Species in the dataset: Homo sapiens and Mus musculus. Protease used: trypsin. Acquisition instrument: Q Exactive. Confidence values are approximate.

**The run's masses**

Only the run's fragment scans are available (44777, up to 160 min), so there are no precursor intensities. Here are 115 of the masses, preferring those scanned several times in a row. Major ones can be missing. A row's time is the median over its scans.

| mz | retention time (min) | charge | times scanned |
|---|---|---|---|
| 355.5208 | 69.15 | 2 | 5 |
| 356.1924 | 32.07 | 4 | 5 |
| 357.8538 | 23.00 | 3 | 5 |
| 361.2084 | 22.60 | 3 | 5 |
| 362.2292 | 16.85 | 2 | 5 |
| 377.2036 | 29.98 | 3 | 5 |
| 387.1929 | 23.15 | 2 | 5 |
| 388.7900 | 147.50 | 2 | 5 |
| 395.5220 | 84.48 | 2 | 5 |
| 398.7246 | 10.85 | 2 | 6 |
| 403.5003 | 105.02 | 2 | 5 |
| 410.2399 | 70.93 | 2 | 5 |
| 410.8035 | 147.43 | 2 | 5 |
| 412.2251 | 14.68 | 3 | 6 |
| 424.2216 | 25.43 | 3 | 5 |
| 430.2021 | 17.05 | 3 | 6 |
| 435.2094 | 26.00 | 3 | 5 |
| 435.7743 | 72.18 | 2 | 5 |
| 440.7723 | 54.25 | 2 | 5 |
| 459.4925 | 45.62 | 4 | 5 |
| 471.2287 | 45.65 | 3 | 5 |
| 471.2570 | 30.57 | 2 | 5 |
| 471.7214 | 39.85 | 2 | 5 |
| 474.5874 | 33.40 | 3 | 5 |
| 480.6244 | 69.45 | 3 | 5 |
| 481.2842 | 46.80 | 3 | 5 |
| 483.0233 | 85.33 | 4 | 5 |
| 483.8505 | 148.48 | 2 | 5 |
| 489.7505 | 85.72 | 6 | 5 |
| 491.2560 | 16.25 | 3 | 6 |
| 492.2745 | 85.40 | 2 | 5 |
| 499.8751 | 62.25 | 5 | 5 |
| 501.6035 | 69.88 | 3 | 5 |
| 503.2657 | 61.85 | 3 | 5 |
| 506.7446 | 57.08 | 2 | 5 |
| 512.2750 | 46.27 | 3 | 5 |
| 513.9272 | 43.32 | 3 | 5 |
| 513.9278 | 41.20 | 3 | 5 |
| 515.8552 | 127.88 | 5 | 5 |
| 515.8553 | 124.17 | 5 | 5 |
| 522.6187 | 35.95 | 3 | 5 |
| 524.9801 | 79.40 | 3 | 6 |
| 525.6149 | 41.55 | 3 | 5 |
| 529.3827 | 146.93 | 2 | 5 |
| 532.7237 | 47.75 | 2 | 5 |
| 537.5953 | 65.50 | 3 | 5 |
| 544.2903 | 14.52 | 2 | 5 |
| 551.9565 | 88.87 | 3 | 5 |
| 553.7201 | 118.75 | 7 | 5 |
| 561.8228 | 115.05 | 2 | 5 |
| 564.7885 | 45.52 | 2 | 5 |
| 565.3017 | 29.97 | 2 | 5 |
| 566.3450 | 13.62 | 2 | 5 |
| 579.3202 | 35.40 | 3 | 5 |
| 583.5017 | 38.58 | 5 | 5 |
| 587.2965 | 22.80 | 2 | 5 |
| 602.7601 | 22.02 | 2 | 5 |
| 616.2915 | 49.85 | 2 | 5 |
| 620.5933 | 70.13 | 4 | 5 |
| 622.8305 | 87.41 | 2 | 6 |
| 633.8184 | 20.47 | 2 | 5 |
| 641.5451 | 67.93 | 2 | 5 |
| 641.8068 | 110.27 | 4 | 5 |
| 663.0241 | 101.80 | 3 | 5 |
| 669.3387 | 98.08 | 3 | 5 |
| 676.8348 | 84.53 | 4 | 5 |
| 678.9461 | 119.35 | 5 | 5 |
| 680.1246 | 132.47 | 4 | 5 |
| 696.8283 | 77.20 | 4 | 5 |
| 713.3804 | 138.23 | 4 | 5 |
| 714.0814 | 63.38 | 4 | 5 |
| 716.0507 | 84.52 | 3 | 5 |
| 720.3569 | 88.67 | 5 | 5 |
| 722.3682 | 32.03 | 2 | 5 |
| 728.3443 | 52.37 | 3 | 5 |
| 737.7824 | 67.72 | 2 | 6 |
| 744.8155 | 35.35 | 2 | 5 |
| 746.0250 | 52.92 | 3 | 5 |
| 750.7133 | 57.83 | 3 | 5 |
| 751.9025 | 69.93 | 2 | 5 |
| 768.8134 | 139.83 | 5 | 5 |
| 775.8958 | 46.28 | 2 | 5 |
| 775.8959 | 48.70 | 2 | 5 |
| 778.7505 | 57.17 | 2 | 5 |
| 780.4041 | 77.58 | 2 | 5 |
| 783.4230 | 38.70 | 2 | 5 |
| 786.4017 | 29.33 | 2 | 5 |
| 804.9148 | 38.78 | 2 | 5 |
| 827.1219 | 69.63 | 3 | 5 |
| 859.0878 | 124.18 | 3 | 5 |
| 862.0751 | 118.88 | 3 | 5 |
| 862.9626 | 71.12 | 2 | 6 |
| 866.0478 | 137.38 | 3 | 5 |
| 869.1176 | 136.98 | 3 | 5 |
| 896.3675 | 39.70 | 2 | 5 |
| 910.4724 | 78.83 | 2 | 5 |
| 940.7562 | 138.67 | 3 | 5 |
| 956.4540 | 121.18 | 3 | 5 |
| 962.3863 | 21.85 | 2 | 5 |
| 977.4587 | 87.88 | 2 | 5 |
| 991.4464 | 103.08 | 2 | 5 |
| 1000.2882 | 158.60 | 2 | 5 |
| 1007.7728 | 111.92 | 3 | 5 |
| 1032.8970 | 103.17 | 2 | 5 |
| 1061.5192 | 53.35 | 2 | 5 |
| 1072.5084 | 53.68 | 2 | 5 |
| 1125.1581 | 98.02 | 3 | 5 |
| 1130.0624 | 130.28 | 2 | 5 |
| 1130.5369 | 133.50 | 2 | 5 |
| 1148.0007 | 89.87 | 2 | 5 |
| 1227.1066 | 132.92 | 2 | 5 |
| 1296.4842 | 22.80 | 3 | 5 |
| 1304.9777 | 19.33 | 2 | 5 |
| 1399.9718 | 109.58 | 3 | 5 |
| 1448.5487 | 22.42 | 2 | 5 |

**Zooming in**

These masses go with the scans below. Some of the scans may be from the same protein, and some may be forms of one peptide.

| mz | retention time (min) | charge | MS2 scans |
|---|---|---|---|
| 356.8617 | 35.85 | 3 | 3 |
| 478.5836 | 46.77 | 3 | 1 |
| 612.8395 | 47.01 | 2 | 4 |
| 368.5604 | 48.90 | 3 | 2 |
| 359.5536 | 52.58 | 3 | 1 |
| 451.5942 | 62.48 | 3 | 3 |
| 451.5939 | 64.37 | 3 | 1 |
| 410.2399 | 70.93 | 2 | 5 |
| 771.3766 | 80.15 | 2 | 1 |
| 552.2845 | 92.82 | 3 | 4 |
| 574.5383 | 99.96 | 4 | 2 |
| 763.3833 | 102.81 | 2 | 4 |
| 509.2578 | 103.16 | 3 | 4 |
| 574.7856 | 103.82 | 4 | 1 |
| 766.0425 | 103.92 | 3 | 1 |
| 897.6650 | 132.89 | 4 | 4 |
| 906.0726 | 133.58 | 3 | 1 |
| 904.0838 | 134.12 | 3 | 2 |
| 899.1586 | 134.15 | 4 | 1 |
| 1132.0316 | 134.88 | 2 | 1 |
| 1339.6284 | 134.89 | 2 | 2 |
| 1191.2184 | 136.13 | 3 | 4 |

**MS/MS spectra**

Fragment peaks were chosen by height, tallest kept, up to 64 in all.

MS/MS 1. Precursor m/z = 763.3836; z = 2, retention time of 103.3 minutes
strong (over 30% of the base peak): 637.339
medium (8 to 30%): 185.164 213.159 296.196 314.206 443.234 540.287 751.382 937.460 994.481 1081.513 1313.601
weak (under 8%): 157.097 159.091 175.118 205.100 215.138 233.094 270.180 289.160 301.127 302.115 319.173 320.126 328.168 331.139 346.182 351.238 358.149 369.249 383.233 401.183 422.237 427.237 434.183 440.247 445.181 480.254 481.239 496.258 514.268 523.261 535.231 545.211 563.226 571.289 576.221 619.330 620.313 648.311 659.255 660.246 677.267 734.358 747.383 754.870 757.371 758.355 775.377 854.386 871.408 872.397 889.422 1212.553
Annotation: 175.118 -> y1 +R | 289.160 -> y2 +N | 346.182 -> y3 +G | 443.234 -> y4 +P | 540.287 -> y5 +P | 637.339 -> y6 +P | 751.382 -> y7 +N | 937.460 -> y8 +W | 994.481 -> y9 +G | 1081.513 -> y10 +S | 1212.553 -> y11 +M | 1313.601 -> y12 +T | 213.159 -> b2 +VL | 314.206 -> b3 +T | 775.377 -> b7 | 889.422 -> b8 +N | 523.261 -> y5-NH3 | 620.313 -> y6-NH3 | 734.358 -> y7-NH3 | 296.196 -> b3-H2O | 427.237 -> b4-H2O | 514.268 -> b5-H2O | 571.289 -> b6-H2O | 757.371 -> b7-H2O | 871.408 -> b8-H2O | 872.397 -> b8-NH3 | 185.164 -> a2 | 747.383 -> a7 | 754.870 -> p-NH3++ | 205.100 -> internal TM-CO | 215.138 -> internal LT | 233.094 -> internal TM | 301.127 -> internal WN | 302.115 -> internal TMS-H2O | 320.126 -> internal TMS | 331.139 -> internal SGW | 358.149 -> internal GWN | 445.181 -> internal SGWN | 159.091 -> imm(W)
Plausible peptides:
#1 VLTMSGWNPPPGNR	very strong
From: Clustered mitochondria protein homolog (Cluh, Q5SW19, Mus musculus)

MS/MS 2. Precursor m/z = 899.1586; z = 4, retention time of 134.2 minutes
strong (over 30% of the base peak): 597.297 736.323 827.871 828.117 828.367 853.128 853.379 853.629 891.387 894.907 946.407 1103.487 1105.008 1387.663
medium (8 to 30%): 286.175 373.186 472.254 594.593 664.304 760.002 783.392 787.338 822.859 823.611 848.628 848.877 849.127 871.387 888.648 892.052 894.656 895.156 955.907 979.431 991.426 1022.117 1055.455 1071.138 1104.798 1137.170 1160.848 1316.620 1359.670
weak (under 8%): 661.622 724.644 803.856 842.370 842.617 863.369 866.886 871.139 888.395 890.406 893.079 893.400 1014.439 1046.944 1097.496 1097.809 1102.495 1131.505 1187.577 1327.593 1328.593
Annotation: nothing assigned
Plausible peptides: unidentified

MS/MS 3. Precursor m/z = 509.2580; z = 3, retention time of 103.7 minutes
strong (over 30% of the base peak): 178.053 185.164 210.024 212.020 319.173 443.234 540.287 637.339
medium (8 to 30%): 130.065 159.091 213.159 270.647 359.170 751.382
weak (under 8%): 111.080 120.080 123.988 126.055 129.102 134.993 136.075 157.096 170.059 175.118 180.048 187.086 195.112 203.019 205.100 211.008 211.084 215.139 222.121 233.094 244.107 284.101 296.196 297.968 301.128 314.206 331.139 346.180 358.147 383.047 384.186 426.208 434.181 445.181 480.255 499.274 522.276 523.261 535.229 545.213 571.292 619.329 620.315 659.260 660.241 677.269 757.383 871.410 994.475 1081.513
Same neutral mass as scan 1, at another charge and at about the same time. The peaks in common include that scan's y1, y3, y4, y5, y6, y7, y9 and y10.
Annotation: 175.118 -> y1 +R | 346.180 -> y3 +GN | 443.234 -> y4 +P | 222.121 -> y4++ | 540.287 -> y5 +P | 270.647 -> y5++ | 637.339 -> y6 +P | 319.173 -> y6++ | 751.382 -> y7 +N | 994.475 -> y9 +GW | 1081.513 -> y10 +S | 213.159 -> b2 +VL | 314.206 -> b3 +T | 426.208 -> y4-NH3 | 523.261 -> y5-NH3 | 620.315 -> y6-NH3 | 296.196 -> b3-H2O | 571.292 -> b6-H2O | 871.410 -> b8-H2O | 185.164 -> a2 | 195.112 -> internal PP | 205.100 -> internal TM-CO | 215.139 -> internal LT | 233.094 -> internal TM | 244.107 -> internal GW | 301.128 -> internal WN | 331.139 -> internal SGW | 358.147 -> internal GWN | 445.181 -> internal SGWN | 159.091 -> imm(W)
Plausible peptides:
#1 VLTMSGWNPPPGNR	very strong
From: Clustered mitochondria protein homolog (Cluh, Q5SW19, Mus musculus)

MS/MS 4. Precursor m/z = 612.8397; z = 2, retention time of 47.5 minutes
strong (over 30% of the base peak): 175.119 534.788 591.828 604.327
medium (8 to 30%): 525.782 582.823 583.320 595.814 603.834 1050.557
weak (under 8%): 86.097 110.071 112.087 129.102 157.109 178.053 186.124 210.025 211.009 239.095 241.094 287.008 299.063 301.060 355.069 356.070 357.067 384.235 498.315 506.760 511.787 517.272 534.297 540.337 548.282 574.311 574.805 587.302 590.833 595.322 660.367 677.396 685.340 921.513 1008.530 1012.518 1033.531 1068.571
Annotation: 175.119 -> y1 +R | 548.282 -> y4 +PFE | 685.340 -> y5 +H | 1068.571 -> y8 +VQR | 534.788 -> y8++ | 384.235 -> b3 +RVQ | 540.337 -> b4 +R | 677.396 -> b5 +H | 921.513 -> b7 +PF | 1050.557 -> b8 +E | 525.782 -> b8++ | 157.109 -> y1-H2O | 660.367 -> b5-NH3 | 1033.531 -> b8-NH3 | 517.272 -> b8-NH3++ | 603.834 -> p-H2O++ | 604.327 -> p-NH3++ | 110.071 -> imm(H) | 112.087 -> imm(R-NH3)
Plausible peptides:
#1 RVQRHPFER	very strong
From: Clustered mitochondria protein homolog (Cluh, Q5SW19, Mus musculus)

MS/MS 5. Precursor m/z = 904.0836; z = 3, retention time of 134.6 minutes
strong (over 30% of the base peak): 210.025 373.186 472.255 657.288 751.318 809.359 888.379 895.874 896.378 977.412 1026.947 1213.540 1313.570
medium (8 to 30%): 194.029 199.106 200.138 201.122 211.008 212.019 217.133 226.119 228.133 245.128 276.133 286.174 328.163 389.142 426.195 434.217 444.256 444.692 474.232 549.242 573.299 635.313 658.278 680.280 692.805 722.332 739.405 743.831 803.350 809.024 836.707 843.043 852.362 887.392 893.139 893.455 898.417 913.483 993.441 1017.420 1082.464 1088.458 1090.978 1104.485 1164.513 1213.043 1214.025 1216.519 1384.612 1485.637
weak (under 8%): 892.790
Annotation: 434.217 -> y3 +C[+57.0215]VR | 549.242 -> y4 +D | 680.280 -> y5 +M | 751.318 -> y6 +A | 888.379 -> y7 +H | 444.692 -> y7++ | 1017.420 -> y8 +E | 1088.458 -> y9 +A | 1216.519 -> y10 +Q | 1313.570 -> y11 +P | 657.288 -> y11++ | 1384.612 -> y12 +A | 692.805 -> y12++ | 1485.637 -> y13 +T | 852.362 -> y14++ +W[+31.9898] | 895.874 -> y15++ +S | 977.412 -> y16++ +Y | 1026.947 -> y17++ +V | 1090.978 -> y18++ +Q | 1164.513 -> y19++ +F | 1213.043 -> y20++ +P | 809.024 -> y20+++ | 286.174 -> b3 +IAT | 1082.464 -> y18-NH3++ | 739.405 -> b7-H2O | 898.417 -> p-NH3+++ | 199.106 -> internal TP | 200.138 -> internal QV-CO | 217.133 -> internal PF-CO | 226.119 -> internal PQ | 228.133 -> internal QV | 245.128 -> internal PF | 276.133 -> internal FQ | 373.186 -> internal PFQ | 426.195 -> internal PQAE | 472.255 -> internal PFQV | 474.232 -> internal TPFQ | 635.313 -> internal PFQVY | 809.359 -> y20+++ iso1 | 896.378 -> y15++ iso1 | 1213.540 -> y20++ iso1
Plausible peptides:
#1 IATPFQVYSW[+31.9898]TAPQAEHAMDC[+57.0215]VR	strong
From: Clustered mitochondria protein homolog (Cluh, Q5SW19, Mus musculus)

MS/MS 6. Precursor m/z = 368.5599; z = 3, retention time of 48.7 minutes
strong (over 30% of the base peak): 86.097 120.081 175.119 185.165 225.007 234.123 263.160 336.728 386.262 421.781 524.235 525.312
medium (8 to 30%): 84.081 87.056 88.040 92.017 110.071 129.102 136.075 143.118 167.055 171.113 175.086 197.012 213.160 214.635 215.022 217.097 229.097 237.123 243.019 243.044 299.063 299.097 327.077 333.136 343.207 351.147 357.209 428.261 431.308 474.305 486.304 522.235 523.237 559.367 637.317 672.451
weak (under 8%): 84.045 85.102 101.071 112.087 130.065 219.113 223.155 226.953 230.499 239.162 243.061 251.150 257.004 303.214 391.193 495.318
Annotation: 175.119 -> y1 +R | 303.214 -> y2 +K | 431.308 -> y3 +K | 559.367 -> y4 +Q | 672.451 -> y5 +L | 336.728 -> y5++ | 386.262 -> y6++ +V | 421.781 -> y7++ +A | 495.318 -> y8++ +F | 87.056 -> a1 | 234.123 -> a2 | 84.045 -> imm(Q-NH3) | 84.081 -> imm(K-NH3) | 86.097 -> imm(L/I) | 101.071 -> imm(Q) | 112.087 -> imm(R-NH3) | 120.081 -> imm(F)
Plausible peptides:
#1 NFAVLQKKR	very strong
From: Clustered mitochondria protein homolog (Cluh, Q5SW19, Mus musculus)

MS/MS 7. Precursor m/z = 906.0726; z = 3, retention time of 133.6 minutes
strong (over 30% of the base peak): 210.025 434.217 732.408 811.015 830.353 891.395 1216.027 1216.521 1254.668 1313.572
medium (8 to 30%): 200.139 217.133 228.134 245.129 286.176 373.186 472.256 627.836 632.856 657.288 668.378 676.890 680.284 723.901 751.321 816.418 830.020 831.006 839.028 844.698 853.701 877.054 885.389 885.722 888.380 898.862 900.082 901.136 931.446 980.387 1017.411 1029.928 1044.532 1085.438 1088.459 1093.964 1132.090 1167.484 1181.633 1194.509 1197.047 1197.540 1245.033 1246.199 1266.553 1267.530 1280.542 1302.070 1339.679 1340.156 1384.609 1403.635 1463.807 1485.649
Annotation: nothing assigned
Plausible peptides: unknown

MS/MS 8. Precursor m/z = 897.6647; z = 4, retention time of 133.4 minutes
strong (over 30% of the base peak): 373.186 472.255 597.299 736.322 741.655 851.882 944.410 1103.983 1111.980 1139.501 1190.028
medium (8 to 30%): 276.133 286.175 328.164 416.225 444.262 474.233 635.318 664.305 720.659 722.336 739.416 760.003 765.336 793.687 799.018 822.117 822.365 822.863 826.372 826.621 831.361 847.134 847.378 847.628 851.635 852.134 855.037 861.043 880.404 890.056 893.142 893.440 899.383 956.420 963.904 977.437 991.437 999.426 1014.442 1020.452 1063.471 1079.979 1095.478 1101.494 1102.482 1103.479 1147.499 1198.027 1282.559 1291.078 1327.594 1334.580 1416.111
Against scan 5, the neutral mass is about 877.40 Da heavier. Shared peaks include scan 5's b3. Shifted by that mass, divided by the ion's charge: scan 5's y15++ to 1334.580 (y23++ here), y16++ to 1416.111 (y24++ here), y20+++ to 1101.494 (y28+++ here).
Annotation: 597.299 -> y5 | 1327.594 -> y11 | 664.305 -> y11++ | 899.383 -> y15++ | 963.904 -> y16++ +E | 999.426 -> y17++ +A | 1111.980 -> y19++ +PQ | 741.655 -> y19+++ | 1147.499 -> y20++ +A | 765.336 -> y20+++ | 1198.027 -> y21++ +T | 799.018 -> y21+++ | 861.043 -> y22+++ +W | 1334.580 -> y23++ +S | 890.056 -> y23+++ | 1416.111 -> y24++ +Y | 944.410 -> y24+++ | 977.437 -> y25+++ +V | 1101.494 -> y28+++ +PFQ | 826.372 -> y28++++ | 851.635 -> y29++++ +T | 286.175 -> b3 +IAT | 1079.979 -> y19-CH4SO++ | 1282.559 -> y22-NH3++ | 739.416 -> b7-H2O | 276.133 -> internal FQ | 373.186 -> internal PFQ | 472.255 -> internal PFQV | 474.233 -> internal TPFQ | 635.318 -> internal PFQVY | 826.621 -> y28++++ iso1 | 851.882 -> y29++++ iso1 | 852.134 -> y29++++ iso2
Plausible peptides:
#1 IATPFQVYSWTAPQAEHAM[+15.9949]DC[+57.0215]VRAEDAYTSR	strong
From: Clustered mitochondria protein homolog (Cluh, Q5SW19, Mus musculus)

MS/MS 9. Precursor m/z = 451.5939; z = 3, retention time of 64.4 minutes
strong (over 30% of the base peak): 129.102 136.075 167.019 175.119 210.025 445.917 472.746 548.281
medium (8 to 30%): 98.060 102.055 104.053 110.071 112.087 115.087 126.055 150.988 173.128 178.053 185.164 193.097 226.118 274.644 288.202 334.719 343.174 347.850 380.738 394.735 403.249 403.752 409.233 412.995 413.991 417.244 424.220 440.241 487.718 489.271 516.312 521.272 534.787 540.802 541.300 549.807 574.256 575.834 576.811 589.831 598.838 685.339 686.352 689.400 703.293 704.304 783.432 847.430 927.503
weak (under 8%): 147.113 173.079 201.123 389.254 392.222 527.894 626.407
Compared with scan 4, the neutral mass is about 128.10 Da heavier. Recurring here: that scan's y1, y4, y5 and y8++. Moved by the same mass, divided by the ion's charge: scan 4's b8++ to 589.831 (b9++ here).
Annotation: 175.119 -> y1 +R | 226.118 -> y3++ +FE | 548.281 -> y4 +P | 274.644 -> y4++ | 685.339 -> y5 +H | 343.174 -> y5++ | 534.787 -> y8++ +VQR | 334.719 -> b5++ | 403.249 -> b6++ +H | 589.831 -> b9++ +PFE | 394.735 -> b6-NH3++ | 445.917 -> p-NH3+++ | 102.055 -> imm(E) | 110.071 -> imm(H) | 112.087 -> imm(R-NH3)
Plausible peptides:
#1 KRVQRHPFER	very strong
From: Clustered mitochondria protein homolog (Cluh, Q5SW19, Mus musculus)

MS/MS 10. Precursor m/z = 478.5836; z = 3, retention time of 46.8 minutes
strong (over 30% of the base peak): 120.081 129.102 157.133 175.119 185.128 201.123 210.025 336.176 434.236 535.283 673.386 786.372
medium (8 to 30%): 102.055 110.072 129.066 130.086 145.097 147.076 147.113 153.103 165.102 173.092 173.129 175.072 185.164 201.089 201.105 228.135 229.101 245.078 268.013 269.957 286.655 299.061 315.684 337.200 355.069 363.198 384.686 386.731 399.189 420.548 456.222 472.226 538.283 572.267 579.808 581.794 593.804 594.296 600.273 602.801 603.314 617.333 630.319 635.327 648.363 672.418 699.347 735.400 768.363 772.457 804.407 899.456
Annotation: 175.119 -> y1 +R | 363.198 -> y3 +ST | 434.236 -> y4 +A | 535.283 -> y5 +T | 648.363 -> y6 +I | 735.400 -> y7 +S | 617.333 -> y11++ | 201.089 -> b2 +AE | 600.273 -> b5 +DRQ | 699.347 -> b6 +V | 786.372 -> b7 +S | 899.456 -> b8 +I | 630.319 -> b12++ | 315.684 -> y6-H2O++ | 768.363 -> b7-H2O | 384.686 -> b7-H2O++ | 173.092 -> a2 | 102.055 -> imm(E)
Plausible peptides:
#1 AEDRQVSITASTR	very strong
From: Clustered mitochondria protein homolog (Cluh, Q5SW19, Mus musculus)

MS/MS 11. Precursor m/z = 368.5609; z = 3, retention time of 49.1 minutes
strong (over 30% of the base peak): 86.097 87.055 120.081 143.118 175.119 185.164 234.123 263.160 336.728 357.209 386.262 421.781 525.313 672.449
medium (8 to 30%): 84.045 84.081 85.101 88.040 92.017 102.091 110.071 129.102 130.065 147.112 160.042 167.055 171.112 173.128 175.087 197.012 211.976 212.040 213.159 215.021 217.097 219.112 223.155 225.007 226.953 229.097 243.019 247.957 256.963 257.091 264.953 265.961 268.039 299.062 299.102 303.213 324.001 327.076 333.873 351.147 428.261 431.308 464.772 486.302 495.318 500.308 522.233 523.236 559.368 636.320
The same precursor as scan 6 and at about the same time. Shared peaks include scan 6's y2, y3, y4, y5, y5++, y6++, y7++ and y8++.
Annotation: 175.119 -> y1 +R | 303.213 -> y2 +K | 431.308 -> y3 +K | 559.368 -> y4 +Q | 672.449 -> y5 +L | 336.728 -> y5++ | 386.262 -> y6++ +V | 421.781 -> y7++ +A | 495.318 -> y8++ +F | 87.055 -> a1 | 234.123 -> a2 | 84.045 -> imm(Q-NH3) | 84.081 -> imm(K-NH3) | 86.097 -> imm(L/I) | 120.081 -> imm(F)
Plausible peptides:
#1 NFAVLQKKR	very strong
From: Clustered mitochondria protein homolog (Cluh, Q5SW19, Mus musculus)

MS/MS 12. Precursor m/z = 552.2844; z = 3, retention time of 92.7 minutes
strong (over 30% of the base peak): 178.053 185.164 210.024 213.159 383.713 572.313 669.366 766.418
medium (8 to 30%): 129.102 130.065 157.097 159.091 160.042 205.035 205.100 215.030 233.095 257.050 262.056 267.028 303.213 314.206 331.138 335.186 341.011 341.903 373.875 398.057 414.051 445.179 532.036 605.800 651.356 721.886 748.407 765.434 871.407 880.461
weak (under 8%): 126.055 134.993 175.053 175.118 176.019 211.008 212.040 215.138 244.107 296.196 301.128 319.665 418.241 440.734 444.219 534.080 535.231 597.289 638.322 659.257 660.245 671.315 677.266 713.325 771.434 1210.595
Relative to scan 1, the neutral mass is about 129.08 Da heavier. Shared peaks include that scan's b2 and b3. Shifted by that mass: that scan's y2 to 418.241 (y3 here), y4 to 572.313 (y5 here), y5 to 669.366 (y6 here), y6 to 766.418 (y7 here), y7 to 880.461 (y8 here).
Annotation: 303.213 -> y2 +RK | 418.241 -> y3 +N[+0.9840] | 572.313 -> y5 +PG | 669.366 -> y6 +P | 335.186 -> y6++ | 766.418 -> y7 +P | 383.713 -> y7++ | 880.461 -> y8 +N | 440.734 -> y8++ | 1210.595 -> y11 +SGW | 605.800 -> y11++ | 671.315 -> y12++ +M | 213.159 -> b2 +VL | 314.206 -> b3 +T | 129.102 -> y1-H2O | 597.289 -> y11-NH3++ | 713.325 -> y13-NH3++ | 296.196 -> b3-H2O | 871.407 -> b8-H2O | 185.164 -> a2 | 205.100 -> internal TM-CO | 215.138 -> internal LT | 233.095 -> internal TM | 244.107 -> internal GW | 301.128 -> internal WN | 331.138 -> internal SGW | 445.179 -> internal SGWN | 159.091 -> imm(W)
Plausible peptides:
#1 VLTMSGWNPPPGN[+0.9840]RK	very strong
From: Clustered mitochondria protein homolog (Cluh, Q5SW19, Mus musculus)

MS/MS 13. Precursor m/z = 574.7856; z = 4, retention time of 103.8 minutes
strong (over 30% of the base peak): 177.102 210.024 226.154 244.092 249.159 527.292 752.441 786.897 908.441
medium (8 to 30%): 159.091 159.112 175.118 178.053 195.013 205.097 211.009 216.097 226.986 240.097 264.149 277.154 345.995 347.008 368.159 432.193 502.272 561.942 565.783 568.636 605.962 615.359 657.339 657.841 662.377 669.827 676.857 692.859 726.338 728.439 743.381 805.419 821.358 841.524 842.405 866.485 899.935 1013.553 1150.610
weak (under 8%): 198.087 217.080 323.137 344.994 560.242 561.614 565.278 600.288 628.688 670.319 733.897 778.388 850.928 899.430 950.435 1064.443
Annotation: 175.118 -> y1 +R | 527.292 -> y5 | 264.149 -> y5++ | 752.441 -> y7 +PK | 866.485 -> y8 +N | 1013.553 -> y9 +F | 1150.610 -> y10 +H | 657.339 -> y11++ +Y | 692.859 -> y12++ +A | 743.381 -> y13++ +T | 786.897 -> y14++ +S | 850.928 -> y15++ +Q | 908.441 -> y16++ +N[+0.9840] | 605.962 -> y16+++ | 205.097 -> b2 +GF | 368.159 -> b3 +Y | 778.388 -> y14-NH3++ | 842.405 -> y15-NH3++ | 899.430 -> y16-H2O++ | 899.935 -> y16-NH3++ | 177.102 -> a2 | 198.087 -> internal QS-H2O | 216.097 -> internal QS | 226.154 -> internal PK | 244.092 -> internal N[+0.9840]Q | 249.159 -> internal YL-CO | 277.154 -> internal YL | 657.841 -> y11++ iso1
Plausible peptides:
#1 GFYLN[+0.9840]QSTAYHFNPKPASPR	strong
From: Clustered mitochondria protein homolog (Cluh, Q5SW19, Mus musculus)

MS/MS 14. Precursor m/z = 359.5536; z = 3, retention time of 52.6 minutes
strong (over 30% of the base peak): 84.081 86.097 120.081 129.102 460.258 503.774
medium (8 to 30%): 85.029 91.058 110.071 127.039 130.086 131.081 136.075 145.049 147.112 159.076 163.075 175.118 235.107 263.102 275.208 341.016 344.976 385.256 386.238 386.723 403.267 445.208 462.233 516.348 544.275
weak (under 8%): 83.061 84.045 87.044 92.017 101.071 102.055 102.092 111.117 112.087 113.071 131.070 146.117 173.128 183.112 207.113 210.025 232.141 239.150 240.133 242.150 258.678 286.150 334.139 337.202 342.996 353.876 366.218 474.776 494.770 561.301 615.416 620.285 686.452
Annotation: 147.112 -> y1 +K | 275.208 -> y2 +K | 403.267 -> y3 +Q | 516.348 -> y4 +L | 258.678 -> y4++ | 615.416 -> y5 +V | 686.452 -> y6 +A | 474.776 -> y8++ +N[+0.9840]F | 462.233 -> b4 | 561.301 -> b5 +V | 129.102 -> y1-H2O | 130.086 -> y1-NH3 | 385.256 -> y3-H2O | 386.238 -> y3-NH3 | 445.208 -> b4-NH3 | 544.275 -> b5-NH3 | 353.876 -> p-NH3+++ | 334.139 -> internal N[+0.9840]FA | 84.045 -> imm(Q-NH3) | 84.081 -> imm(K-NH3) | 86.097 -> imm(L/I) | 101.071 -> imm(Q) | 120.081 -> imm(F)
Plausible peptides:
#1 KN[+0.9840]FAVLQKK	very strong
From: Clustered mitochondria protein homolog (Cluh, Q5SW19, Mus musculus)

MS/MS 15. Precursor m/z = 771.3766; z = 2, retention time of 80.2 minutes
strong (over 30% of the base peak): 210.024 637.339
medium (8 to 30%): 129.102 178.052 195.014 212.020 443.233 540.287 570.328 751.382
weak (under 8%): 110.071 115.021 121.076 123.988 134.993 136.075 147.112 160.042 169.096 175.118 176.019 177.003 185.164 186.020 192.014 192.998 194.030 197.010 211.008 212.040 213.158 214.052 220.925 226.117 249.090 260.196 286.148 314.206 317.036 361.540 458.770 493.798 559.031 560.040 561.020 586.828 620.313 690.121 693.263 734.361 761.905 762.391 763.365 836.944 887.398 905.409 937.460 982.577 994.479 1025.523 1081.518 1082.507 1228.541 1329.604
Against scan 1, the neutral mass is about 15.99 Da heavier. Shared peaks include scan 1's y1, y4, y5, y6, y7, y8, y9 and y10. Shifted by that mass: scan 1's b8 to 905.409, y11 to 1228.541, y12 to 1329.604.
Annotation: 175.118 -> y1 +R | 443.233 -> y4 +PGN | 540.287 -> y5 +P | 637.339 -> y6 +P | 751.382 -> y7 +N | 937.460 -> y8 +W | 994.479 -> y9 +G | 1081.518 -> y10 +S | 1228.541 -> y11 +M[+15.9949] | 1329.604 -> y12 +T | 213.158 -> b2 +VL | 314.206 -> b3 +T | 905.409 -> b8 | 620.313 -> y6-NH3 | 734.361 -> y7-NH3 | 887.398 -> b8-H2O | 185.164 -> a2
Plausible peptides:
#1 VLTM[+15.9949]SGWNPPPGNR	very strong
From: Clustered mitochondria protein homolog (Cluh, Q5SW19, Mus musculus)

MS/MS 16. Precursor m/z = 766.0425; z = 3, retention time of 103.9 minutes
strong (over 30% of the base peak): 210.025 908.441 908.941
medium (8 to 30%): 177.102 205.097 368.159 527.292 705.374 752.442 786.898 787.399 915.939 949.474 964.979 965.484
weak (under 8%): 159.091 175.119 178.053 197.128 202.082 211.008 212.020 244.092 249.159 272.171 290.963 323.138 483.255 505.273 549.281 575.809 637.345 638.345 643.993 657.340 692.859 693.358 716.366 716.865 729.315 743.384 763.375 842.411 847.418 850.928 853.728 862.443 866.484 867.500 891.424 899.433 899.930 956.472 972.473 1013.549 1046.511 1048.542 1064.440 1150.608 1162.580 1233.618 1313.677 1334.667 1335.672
The same neutral mass as scan 13, at another charge and at about the same time. Recurring here: that scan's y9, y10, y11++, y12++, y13++, y14++, y15++ and y16++.
Annotation: 175.119 -> y1 +R | 272.171 -> y2 +P | 527.292 -> y5 +PAS | 752.442 -> y7 +PK | 866.484 -> y8 +N | 1013.549 -> y9 +F | 1150.608 -> y10 +H | 575.809 -> y10++ | 1313.677 -> y11 +Y | 657.340 -> y11++ | 692.859 -> y12++ +A | 743.384 -> y13++ +T | 786.898 -> y14++ +S | 850.928 -> y15++ +Q | 908.441 -> y16++ +N[+0.9840] | 964.979 -> y17++ +L | 1046.511 -> y18++ +Y | 205.097 -> b2 +GF | 368.159 -> b3 +Y | 842.411 -> y15-NH3++ | 899.433 -> y16-H2O++ | 899.930 -> y16-NH3++ | 956.472 -> y17-NH3++ | 177.102 -> a2 | 693.358 -> y12++ iso1 | 787.399 -> y14++ iso1 | 908.941 -> y16++ iso1 | 965.484 -> y17++ iso1
Plausible peptides:
#1 GFYLN[+0.9840]QSTAYHFNPKPASPR	very strong
From: Clustered mitochondria protein homolog (Cluh, Q5SW19, Mus musculus)

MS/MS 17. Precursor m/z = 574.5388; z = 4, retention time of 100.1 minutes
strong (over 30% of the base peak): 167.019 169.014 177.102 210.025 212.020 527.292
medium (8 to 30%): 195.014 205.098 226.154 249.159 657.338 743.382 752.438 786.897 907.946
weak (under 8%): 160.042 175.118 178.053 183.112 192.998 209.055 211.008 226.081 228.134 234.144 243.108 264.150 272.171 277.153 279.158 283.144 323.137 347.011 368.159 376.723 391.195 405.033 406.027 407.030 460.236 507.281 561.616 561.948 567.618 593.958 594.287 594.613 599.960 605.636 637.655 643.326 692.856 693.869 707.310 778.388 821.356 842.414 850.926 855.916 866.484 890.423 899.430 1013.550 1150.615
Compared with scan 16, the neutral mass is about 0.98 Da lighter. Shared peaks include that scan's y8, y9, y10, y11++, y12++, y13++, y14++ and y15++. Moved by the same mass, divided by the ion's charge: scan 16's y16++ to 907.946.
Annotation: 175.118 -> y1 +R | 272.171 -> y2 +P | 527.292 -> y5 +PAS | 264.150 -> y5++ | 752.438 -> y7 +PK | 376.723 -> y7++ | 866.484 -> y8 +N | 1013.550 -> y9 +F | 507.281 -> y9++ | 1150.615 -> y10 +H | 657.338 -> y11++ +Y | 692.856 -> y12++ +A | 743.382 -> y13++ +T | 786.897 -> y14++ +S | 850.926 -> y15++ +Q | 567.618 -> y15+++ | 907.946 -> y16++ +N | 605.636 -> y16+++ | 643.326 -> y17+++ +L | 205.098 -> b2 +GF | 368.159 -> b3 +Y | 778.388 -> y14-NH3++ | 842.414 -> y15-NH3++ | 899.430 -> y16-NH3++ | 177.102 -> a2 | 391.195 -> internal YLN
Plausible peptides:
#1 GFYLNQSTAYHFNPKPASPR	very strong
From: Clustered mitochondria protein homolog (Cluh, Q5SW19, Mus musculus)

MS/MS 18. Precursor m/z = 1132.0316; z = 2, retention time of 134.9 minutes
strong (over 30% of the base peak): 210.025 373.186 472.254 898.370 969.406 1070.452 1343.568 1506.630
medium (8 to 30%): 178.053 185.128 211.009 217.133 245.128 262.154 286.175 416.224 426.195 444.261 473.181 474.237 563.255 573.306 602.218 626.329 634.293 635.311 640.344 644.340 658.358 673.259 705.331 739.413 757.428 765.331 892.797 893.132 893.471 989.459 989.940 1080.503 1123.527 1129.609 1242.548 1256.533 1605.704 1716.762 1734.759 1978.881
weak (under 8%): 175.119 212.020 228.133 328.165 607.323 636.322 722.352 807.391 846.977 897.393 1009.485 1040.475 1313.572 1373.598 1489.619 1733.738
Annotation: 473.181 -> y4 | 602.218 -> y5 +E | 673.259 -> y6 +A | 898.370 -> y8 +PQ | 969.406 -> y9 +A | 1070.452 -> y10 +T | 1256.533 -> y11 +W | 1343.568 -> y12 +S | 1506.630 -> y13 +Y | 1605.704 -> y14 +V | 1733.738 -> y15 +Q | 185.128 -> b2 +IA | 286.175 -> b3 +T | 658.358 -> b6 +PFQ | 757.428 -> b7 +V | 1489.619 -> y13-NH3 | 640.344 -> b6-H2O | 739.413 -> b7-H2O | 1123.527 -> p-NH3++ | 217.133 -> internal PF-CO | 228.133 -> internal QV | 245.128 -> internal PF | 373.186 -> internal PFQ | 426.195 -> internal PQAE | 472.254 -> internal PFQV | 474.237 -> internal TPFQ | 563.255 -> internal PQAEH | 634.293 -> internal PQAEHA | 722.352 -> internal PFQVYS
Plausible peptides:
#1 IATPFQVYSWTAPQAEHAMD	very strong
From: Clustered mitochondria protein homolog (Cluh, Q5SW19, Mus musculus)

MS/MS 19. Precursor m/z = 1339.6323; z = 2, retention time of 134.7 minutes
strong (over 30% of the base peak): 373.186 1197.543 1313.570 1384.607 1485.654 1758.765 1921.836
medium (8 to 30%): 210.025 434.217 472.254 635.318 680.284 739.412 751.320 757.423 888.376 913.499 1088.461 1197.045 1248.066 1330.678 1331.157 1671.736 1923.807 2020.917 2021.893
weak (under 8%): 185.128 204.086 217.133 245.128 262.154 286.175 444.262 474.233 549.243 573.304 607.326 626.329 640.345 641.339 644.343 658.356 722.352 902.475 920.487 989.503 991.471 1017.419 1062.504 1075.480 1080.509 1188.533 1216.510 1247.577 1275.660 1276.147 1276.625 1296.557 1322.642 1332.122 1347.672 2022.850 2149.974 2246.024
Relative to scan 5, this peptide measures about 31.98 Da lighter. Shared peaks include that scan's y6, y7, y8, y9, y10, y11, y12 and y13. Shifted by that mass, divided by the ion's charge: that scan's y20++ to 1197.045.
Annotation: 434.217 -> y3 +C[+57.0215]VR | 549.243 -> y4 +D | 680.284 -> y5 +M | 751.320 -> y6 +A | 888.376 -> y7 +H | 1017.419 -> y8 +E | 1088.461 -> y9 +A | 1216.510 -> y10 +Q | 1313.570 -> y11 +P | 1384.607 -> y12 +A | 1485.654 -> y13 +T | 1671.736 -> y14 +W | 1758.765 -> y15 +S | 1921.836 -> y16 +Y | 2020.917 -> y17 +V | 1197.045 -> y20++ +PFQ | 1247.577 -> y21++ +T | 185.128 -> b2 +IA | 286.175 -> b3 +T | 658.356 -> b6 +PFQ | 757.423 -> b7 +V | 920.487 -> b8 +Y | 1296.557 -> y11-NH3 | 1188.533 -> y20-NH3++ | 640.345 -> b6-H2O | 739.412 -> b7-H2O | 902.475 -> b8-H2O | 989.503 -> b9-H2O | 1276.625 -> b11-H2O | 1347.672 -> b12-H2O | 991.471 -> b18-NH3++ | 217.133 -> internal PF-CO | 245.128 -> internal PF | 373.186 -> internal PFQ | 472.254 -> internal PFQV | 474.233 -> internal TPFQ | 635.318 -> internal PFQVY | 722.352 -> internal PFQVYS | 1197.543 -> y20++ iso1
Plausible peptides:
#1 IATPFQVYSWTAPQAEHAMDC[+57.0215]VR	very strong
From: Clustered mitochondria protein homolog (Cluh, Q5SW19, Mus musculus)

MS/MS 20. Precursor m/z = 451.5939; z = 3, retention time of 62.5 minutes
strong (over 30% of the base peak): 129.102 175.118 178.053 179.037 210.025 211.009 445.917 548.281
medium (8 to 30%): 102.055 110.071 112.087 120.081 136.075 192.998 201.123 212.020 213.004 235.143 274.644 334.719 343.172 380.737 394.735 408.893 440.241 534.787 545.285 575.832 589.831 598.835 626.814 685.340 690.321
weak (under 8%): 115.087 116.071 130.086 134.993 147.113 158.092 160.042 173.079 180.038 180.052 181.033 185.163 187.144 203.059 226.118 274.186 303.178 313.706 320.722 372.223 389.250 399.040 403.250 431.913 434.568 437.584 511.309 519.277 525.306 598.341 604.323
The same precursor as scan 9, but 2 min earlier. Recurring here: scan 9's b9++, y1, y3++, y4, y4++, y5, y5++ and y8++.
Annotation: 175.118 -> y1 +R | 226.118 -> y3++ +FE | 548.281 -> y4 +P | 274.644 -> y4++ | 685.340 -> y5 +H | 343.172 -> y5++ | 534.787 -> y8++ +VQR | 408.893 -> y9+++ +R | 334.719 -> b5++ | 403.250 -> b6++ +H | 525.306 -> b8++ +PF | 589.831 -> b9++ +E | 158.092 -> y1-NH3 | 604.323 -> y9-NH3++ | 394.735 -> b6-NH3++ | 445.917 -> p-NH3+++ | 519.277 -> internal QRHP | 102.055 -> imm(E) | 110.071 -> imm(H) | 112.087 -> imm(R-NH3) | 120.081 -> imm(F)
Plausible peptides:
#1 KRVQRHPFER	very strong
From: Clustered mitochondria protein homolog (Cluh, Q5SW19, Mus musculus)

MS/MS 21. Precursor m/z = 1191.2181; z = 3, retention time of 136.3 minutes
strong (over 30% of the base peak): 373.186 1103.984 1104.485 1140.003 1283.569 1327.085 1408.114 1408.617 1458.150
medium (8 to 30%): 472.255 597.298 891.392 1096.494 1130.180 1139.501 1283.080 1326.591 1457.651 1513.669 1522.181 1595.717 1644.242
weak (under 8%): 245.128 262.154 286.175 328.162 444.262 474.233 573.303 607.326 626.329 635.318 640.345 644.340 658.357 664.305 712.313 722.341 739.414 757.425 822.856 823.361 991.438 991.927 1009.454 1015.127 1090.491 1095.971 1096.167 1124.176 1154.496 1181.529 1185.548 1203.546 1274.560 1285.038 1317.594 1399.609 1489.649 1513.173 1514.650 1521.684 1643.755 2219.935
Relative to scan 8, the neutral mass is about 16.00 Da lighter. Recurring here: scan 8's b3, y5 and y11++. Shifted by that mass, divided by the ion's charge: that scan's y15++ to 891.392, y17++ to 991.438, y19++ to 1103.984, y20++ to 1139.501, y23++ to 1326.591.
Annotation: 262.154 -> y2 +SR | 597.298 -> y5 +AYT | 712.313 -> y6 +D | 664.305 -> y11++ | 822.856 -> y14++ +AMD | 891.392 -> y15++ +H | 991.438 -> y17++ +AE | 1103.984 -> y19++ +PQ | 1139.501 -> y20++ +A | 1283.080 -> y22++ +WT | 1326.591 -> y23++ +S | 1408.114 -> y24++ +Y | 1457.651 -> y25++ +V | 1521.684 -> y26++ +Q | 1643.755 -> y28++ +PF | 1096.167 -> y28+++ | 286.175 -> b3 +IAT | 658.357 -> b6 +PFQ | 757.425 -> b7 +V | 245.128 -> y2-NH3 | 823.361 -> y7-H2O | 1181.529 -> y21-NH3++ | 1274.560 -> y22-NH3++ | 1317.594 -> y23-H2O++ | 1399.609 -> y24-NH3++ | 1513.173 -> y26-NH3++ | 640.345 -> b6-H2O | 739.414 -> b7-H2O | 1185.548 -> p-NH3+++ | 373.186 -> internal PFQ | 472.255 -> internal PFQV | 474.233 -> internal TPFQ | 635.318 -> internal PFQVY | 1104.485 -> y19++ iso1 | 1140.003 -> y20++ iso1 | 1327.085 -> y23++ iso1 | 1408.617 -> y24++ iso1 | 1458.150 -> y25++ iso1 | 1513.669 -> y26-NH3++ iso1
Plausible peptides:
#1 IATPFQVYSWTAPQAEHAMDC[+57.0215]VRAEDAYTSR	very strong
From: Clustered mitochondria protein homolog (Cluh, Q5SW19, Mus musculus)

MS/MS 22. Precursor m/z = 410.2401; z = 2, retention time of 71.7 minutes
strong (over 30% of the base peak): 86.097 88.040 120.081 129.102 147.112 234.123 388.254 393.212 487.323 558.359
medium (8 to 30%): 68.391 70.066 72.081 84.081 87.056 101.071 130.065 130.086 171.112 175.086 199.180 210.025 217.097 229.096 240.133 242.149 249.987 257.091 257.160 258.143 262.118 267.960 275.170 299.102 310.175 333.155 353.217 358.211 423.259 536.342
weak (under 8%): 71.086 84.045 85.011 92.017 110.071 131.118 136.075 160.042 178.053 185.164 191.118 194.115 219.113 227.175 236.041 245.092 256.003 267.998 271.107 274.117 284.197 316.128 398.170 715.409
Compared with scan 6, the neutral mass is about 284.19 Da lighter. Shifted by that mass, divided by the ion's charge: that scan's y3 to 147.112 (y1 here), y4 to 275.170 (y2 here), y5 to 388.254 (y3 here), y8++ to 353.217 (y6++ here).
Annotation: 147.112 -> y1 +K | 275.170 -> y2 +Q | 388.254 -> y3 +L | 487.323 -> y4 +V | 558.359 -> y5 +A | 353.217 -> y6++ +F | 262.118 -> b2 +NF | 333.155 -> b3 +A | 129.102 -> y1-H2O | 130.086 -> y1-NH3 | 257.160 -> y2-H2O | 258.143 -> y2-NH3 | 245.092 -> b2-NH3 | 316.128 -> b3-NH3 | 87.056 -> a1 | 234.123 -> a2 | 171.112 -> internal AV | 191.118 -> internal FA-CO | 219.113 -> internal FA | 242.149 -> internal LQ | 284.197 -> internal AVL | 72.081 -> imm(V) | 84.045 -> imm(Q-NH3) | 84.081 -> imm(K-NH3) | 86.097 -> imm(L/I) | 101.071 -> imm(Q) | 120.081 -> imm(F)
Plausible peptides:
#1 NFAVLQK	very strong
From: Clustered mitochondria protein homolog (Cluh, Q5SW19, Mus musculus)

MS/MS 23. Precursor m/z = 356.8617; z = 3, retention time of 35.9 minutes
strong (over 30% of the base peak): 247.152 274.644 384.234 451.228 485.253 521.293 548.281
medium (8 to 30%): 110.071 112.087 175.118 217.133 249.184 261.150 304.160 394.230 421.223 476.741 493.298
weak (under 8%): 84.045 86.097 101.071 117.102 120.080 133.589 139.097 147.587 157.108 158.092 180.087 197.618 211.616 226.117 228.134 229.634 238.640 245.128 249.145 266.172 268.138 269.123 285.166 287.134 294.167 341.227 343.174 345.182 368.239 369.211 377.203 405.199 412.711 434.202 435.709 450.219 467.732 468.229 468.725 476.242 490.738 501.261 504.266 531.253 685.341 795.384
Against scan 4, the neutral mass is about 156.10 Da lighter. Recurring here: that scan's y1, y4 and y5. Moved by the same mass: that scan's b3 to 228.134 (b2 here), b4 to 384.234 (b3 here), b5 to 521.293 (b4 here).
Annotation: 175.118 -> y1 +R | 304.160 -> y2 +E | 451.228 -> y3 +F | 226.117 -> y3++ | 548.281 -> y4 +P | 274.644 -> y4++ | 685.341 -> y5 +H | 343.174 -> y5++ | 421.223 -> y6++ +R | 485.253 -> y7++ +Q | 228.134 -> b2 +VQ | 384.234 -> b3 +R | 521.293 -> b4 +H | 261.150 -> b4++ | 157.108 -> y1-H2O | 158.092 -> y1-NH3 | 287.134 -> y2-NH3 | 434.202 -> y3-NH3 | 531.253 -> y4-NH3 | 412.711 -> y6-NH3++ | 476.741 -> y7-NH3++ | 504.266 -> b4-NH3 | 493.298 -> a4 | 217.133 -> internal PF-CO | 245.128 -> internal PF | 266.172 -> internal RH-CO | 285.166 -> internal QR | 294.167 -> internal RH | 84.045 -> imm(E-H2O) | 101.071 -> imm(Q) | 110.071 -> imm(H) | 112.087 -> imm(R-NH3) | 120.080 -> imm(F)
Plausible peptides:
#1 VQRHPFER	very strong
From: Clustered mitochondria protein homolog (Cluh, Q5SW19, Mus musculus)

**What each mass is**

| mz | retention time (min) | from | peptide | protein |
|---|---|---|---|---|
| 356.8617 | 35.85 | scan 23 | VQRHPFER | Cluh |
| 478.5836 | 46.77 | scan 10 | AEDRQVSITASTR | Cluh |
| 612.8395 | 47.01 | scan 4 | RVQRHPFER | Cluh |
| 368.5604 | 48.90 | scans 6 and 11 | NFAVLQKKR | Cluh |
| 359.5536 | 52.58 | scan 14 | KN[+0.9840]FAVLQKK | Cluh |
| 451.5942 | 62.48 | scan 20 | KRVQRHPFER | Cluh |
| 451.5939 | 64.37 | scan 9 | KRVQRHPFER | Cluh |
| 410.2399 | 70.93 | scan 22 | NFAVLQK | Cluh |
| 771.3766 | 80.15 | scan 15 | VLTM[+15.9949]SGWNPPPGNR | Cluh |
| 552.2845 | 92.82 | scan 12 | VLTMSGWNPPPGN[+0.9840]RK | Cluh |
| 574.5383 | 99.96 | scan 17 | GFYLNQSTAYHFNPKPASPR | Cluh |
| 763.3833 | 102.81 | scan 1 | VLTMSGWNPPPGNR | Cluh |
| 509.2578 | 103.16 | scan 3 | VLTMSGWNPPPGNR | Cluh |
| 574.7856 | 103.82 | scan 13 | GFYLN[+0.9840]QSTAYHFNPKPASPR | Cluh |
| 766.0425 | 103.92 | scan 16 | GFYLN[+0.9840]QSTAYHFNPKPASPR | Cluh |
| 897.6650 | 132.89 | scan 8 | IATPFQVYSWTAPQAEHAM[+15.9949]DC[+57.0215]VRAEDAYTSR | Cluh |
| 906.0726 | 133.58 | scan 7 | unlabelled | - |
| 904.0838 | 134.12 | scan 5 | IATPFQVYSW[+31.9898]TAPQAEHAMDC[+57.0215]VR | Cluh |
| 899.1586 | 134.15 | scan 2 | unlabelled | - |
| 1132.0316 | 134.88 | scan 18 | IATPFQVYSWTAPQAEHAMD | Cluh |
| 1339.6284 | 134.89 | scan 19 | IATPFQVYSWTAPQAEHAMDC[+57.0215]VR | Cluh |
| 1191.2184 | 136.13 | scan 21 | IATPFQVYSWTAPQAEHAMDC[+57.0215]VRAEDAYTSR | Cluh |

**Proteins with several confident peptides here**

- Scans 1, 3, 4, 5, 6, 8, 9, 10, 11, 12, 13, 14, 15, 16, 17, 18, 19, 20, 21, 22 and 23: 13 peptides of Clustered mitochondria protein homolog (Cluh, Q5SW19, Mus musculus). These scans cover residues 217-231, 244-276 and 295-343 of its 1315 residues.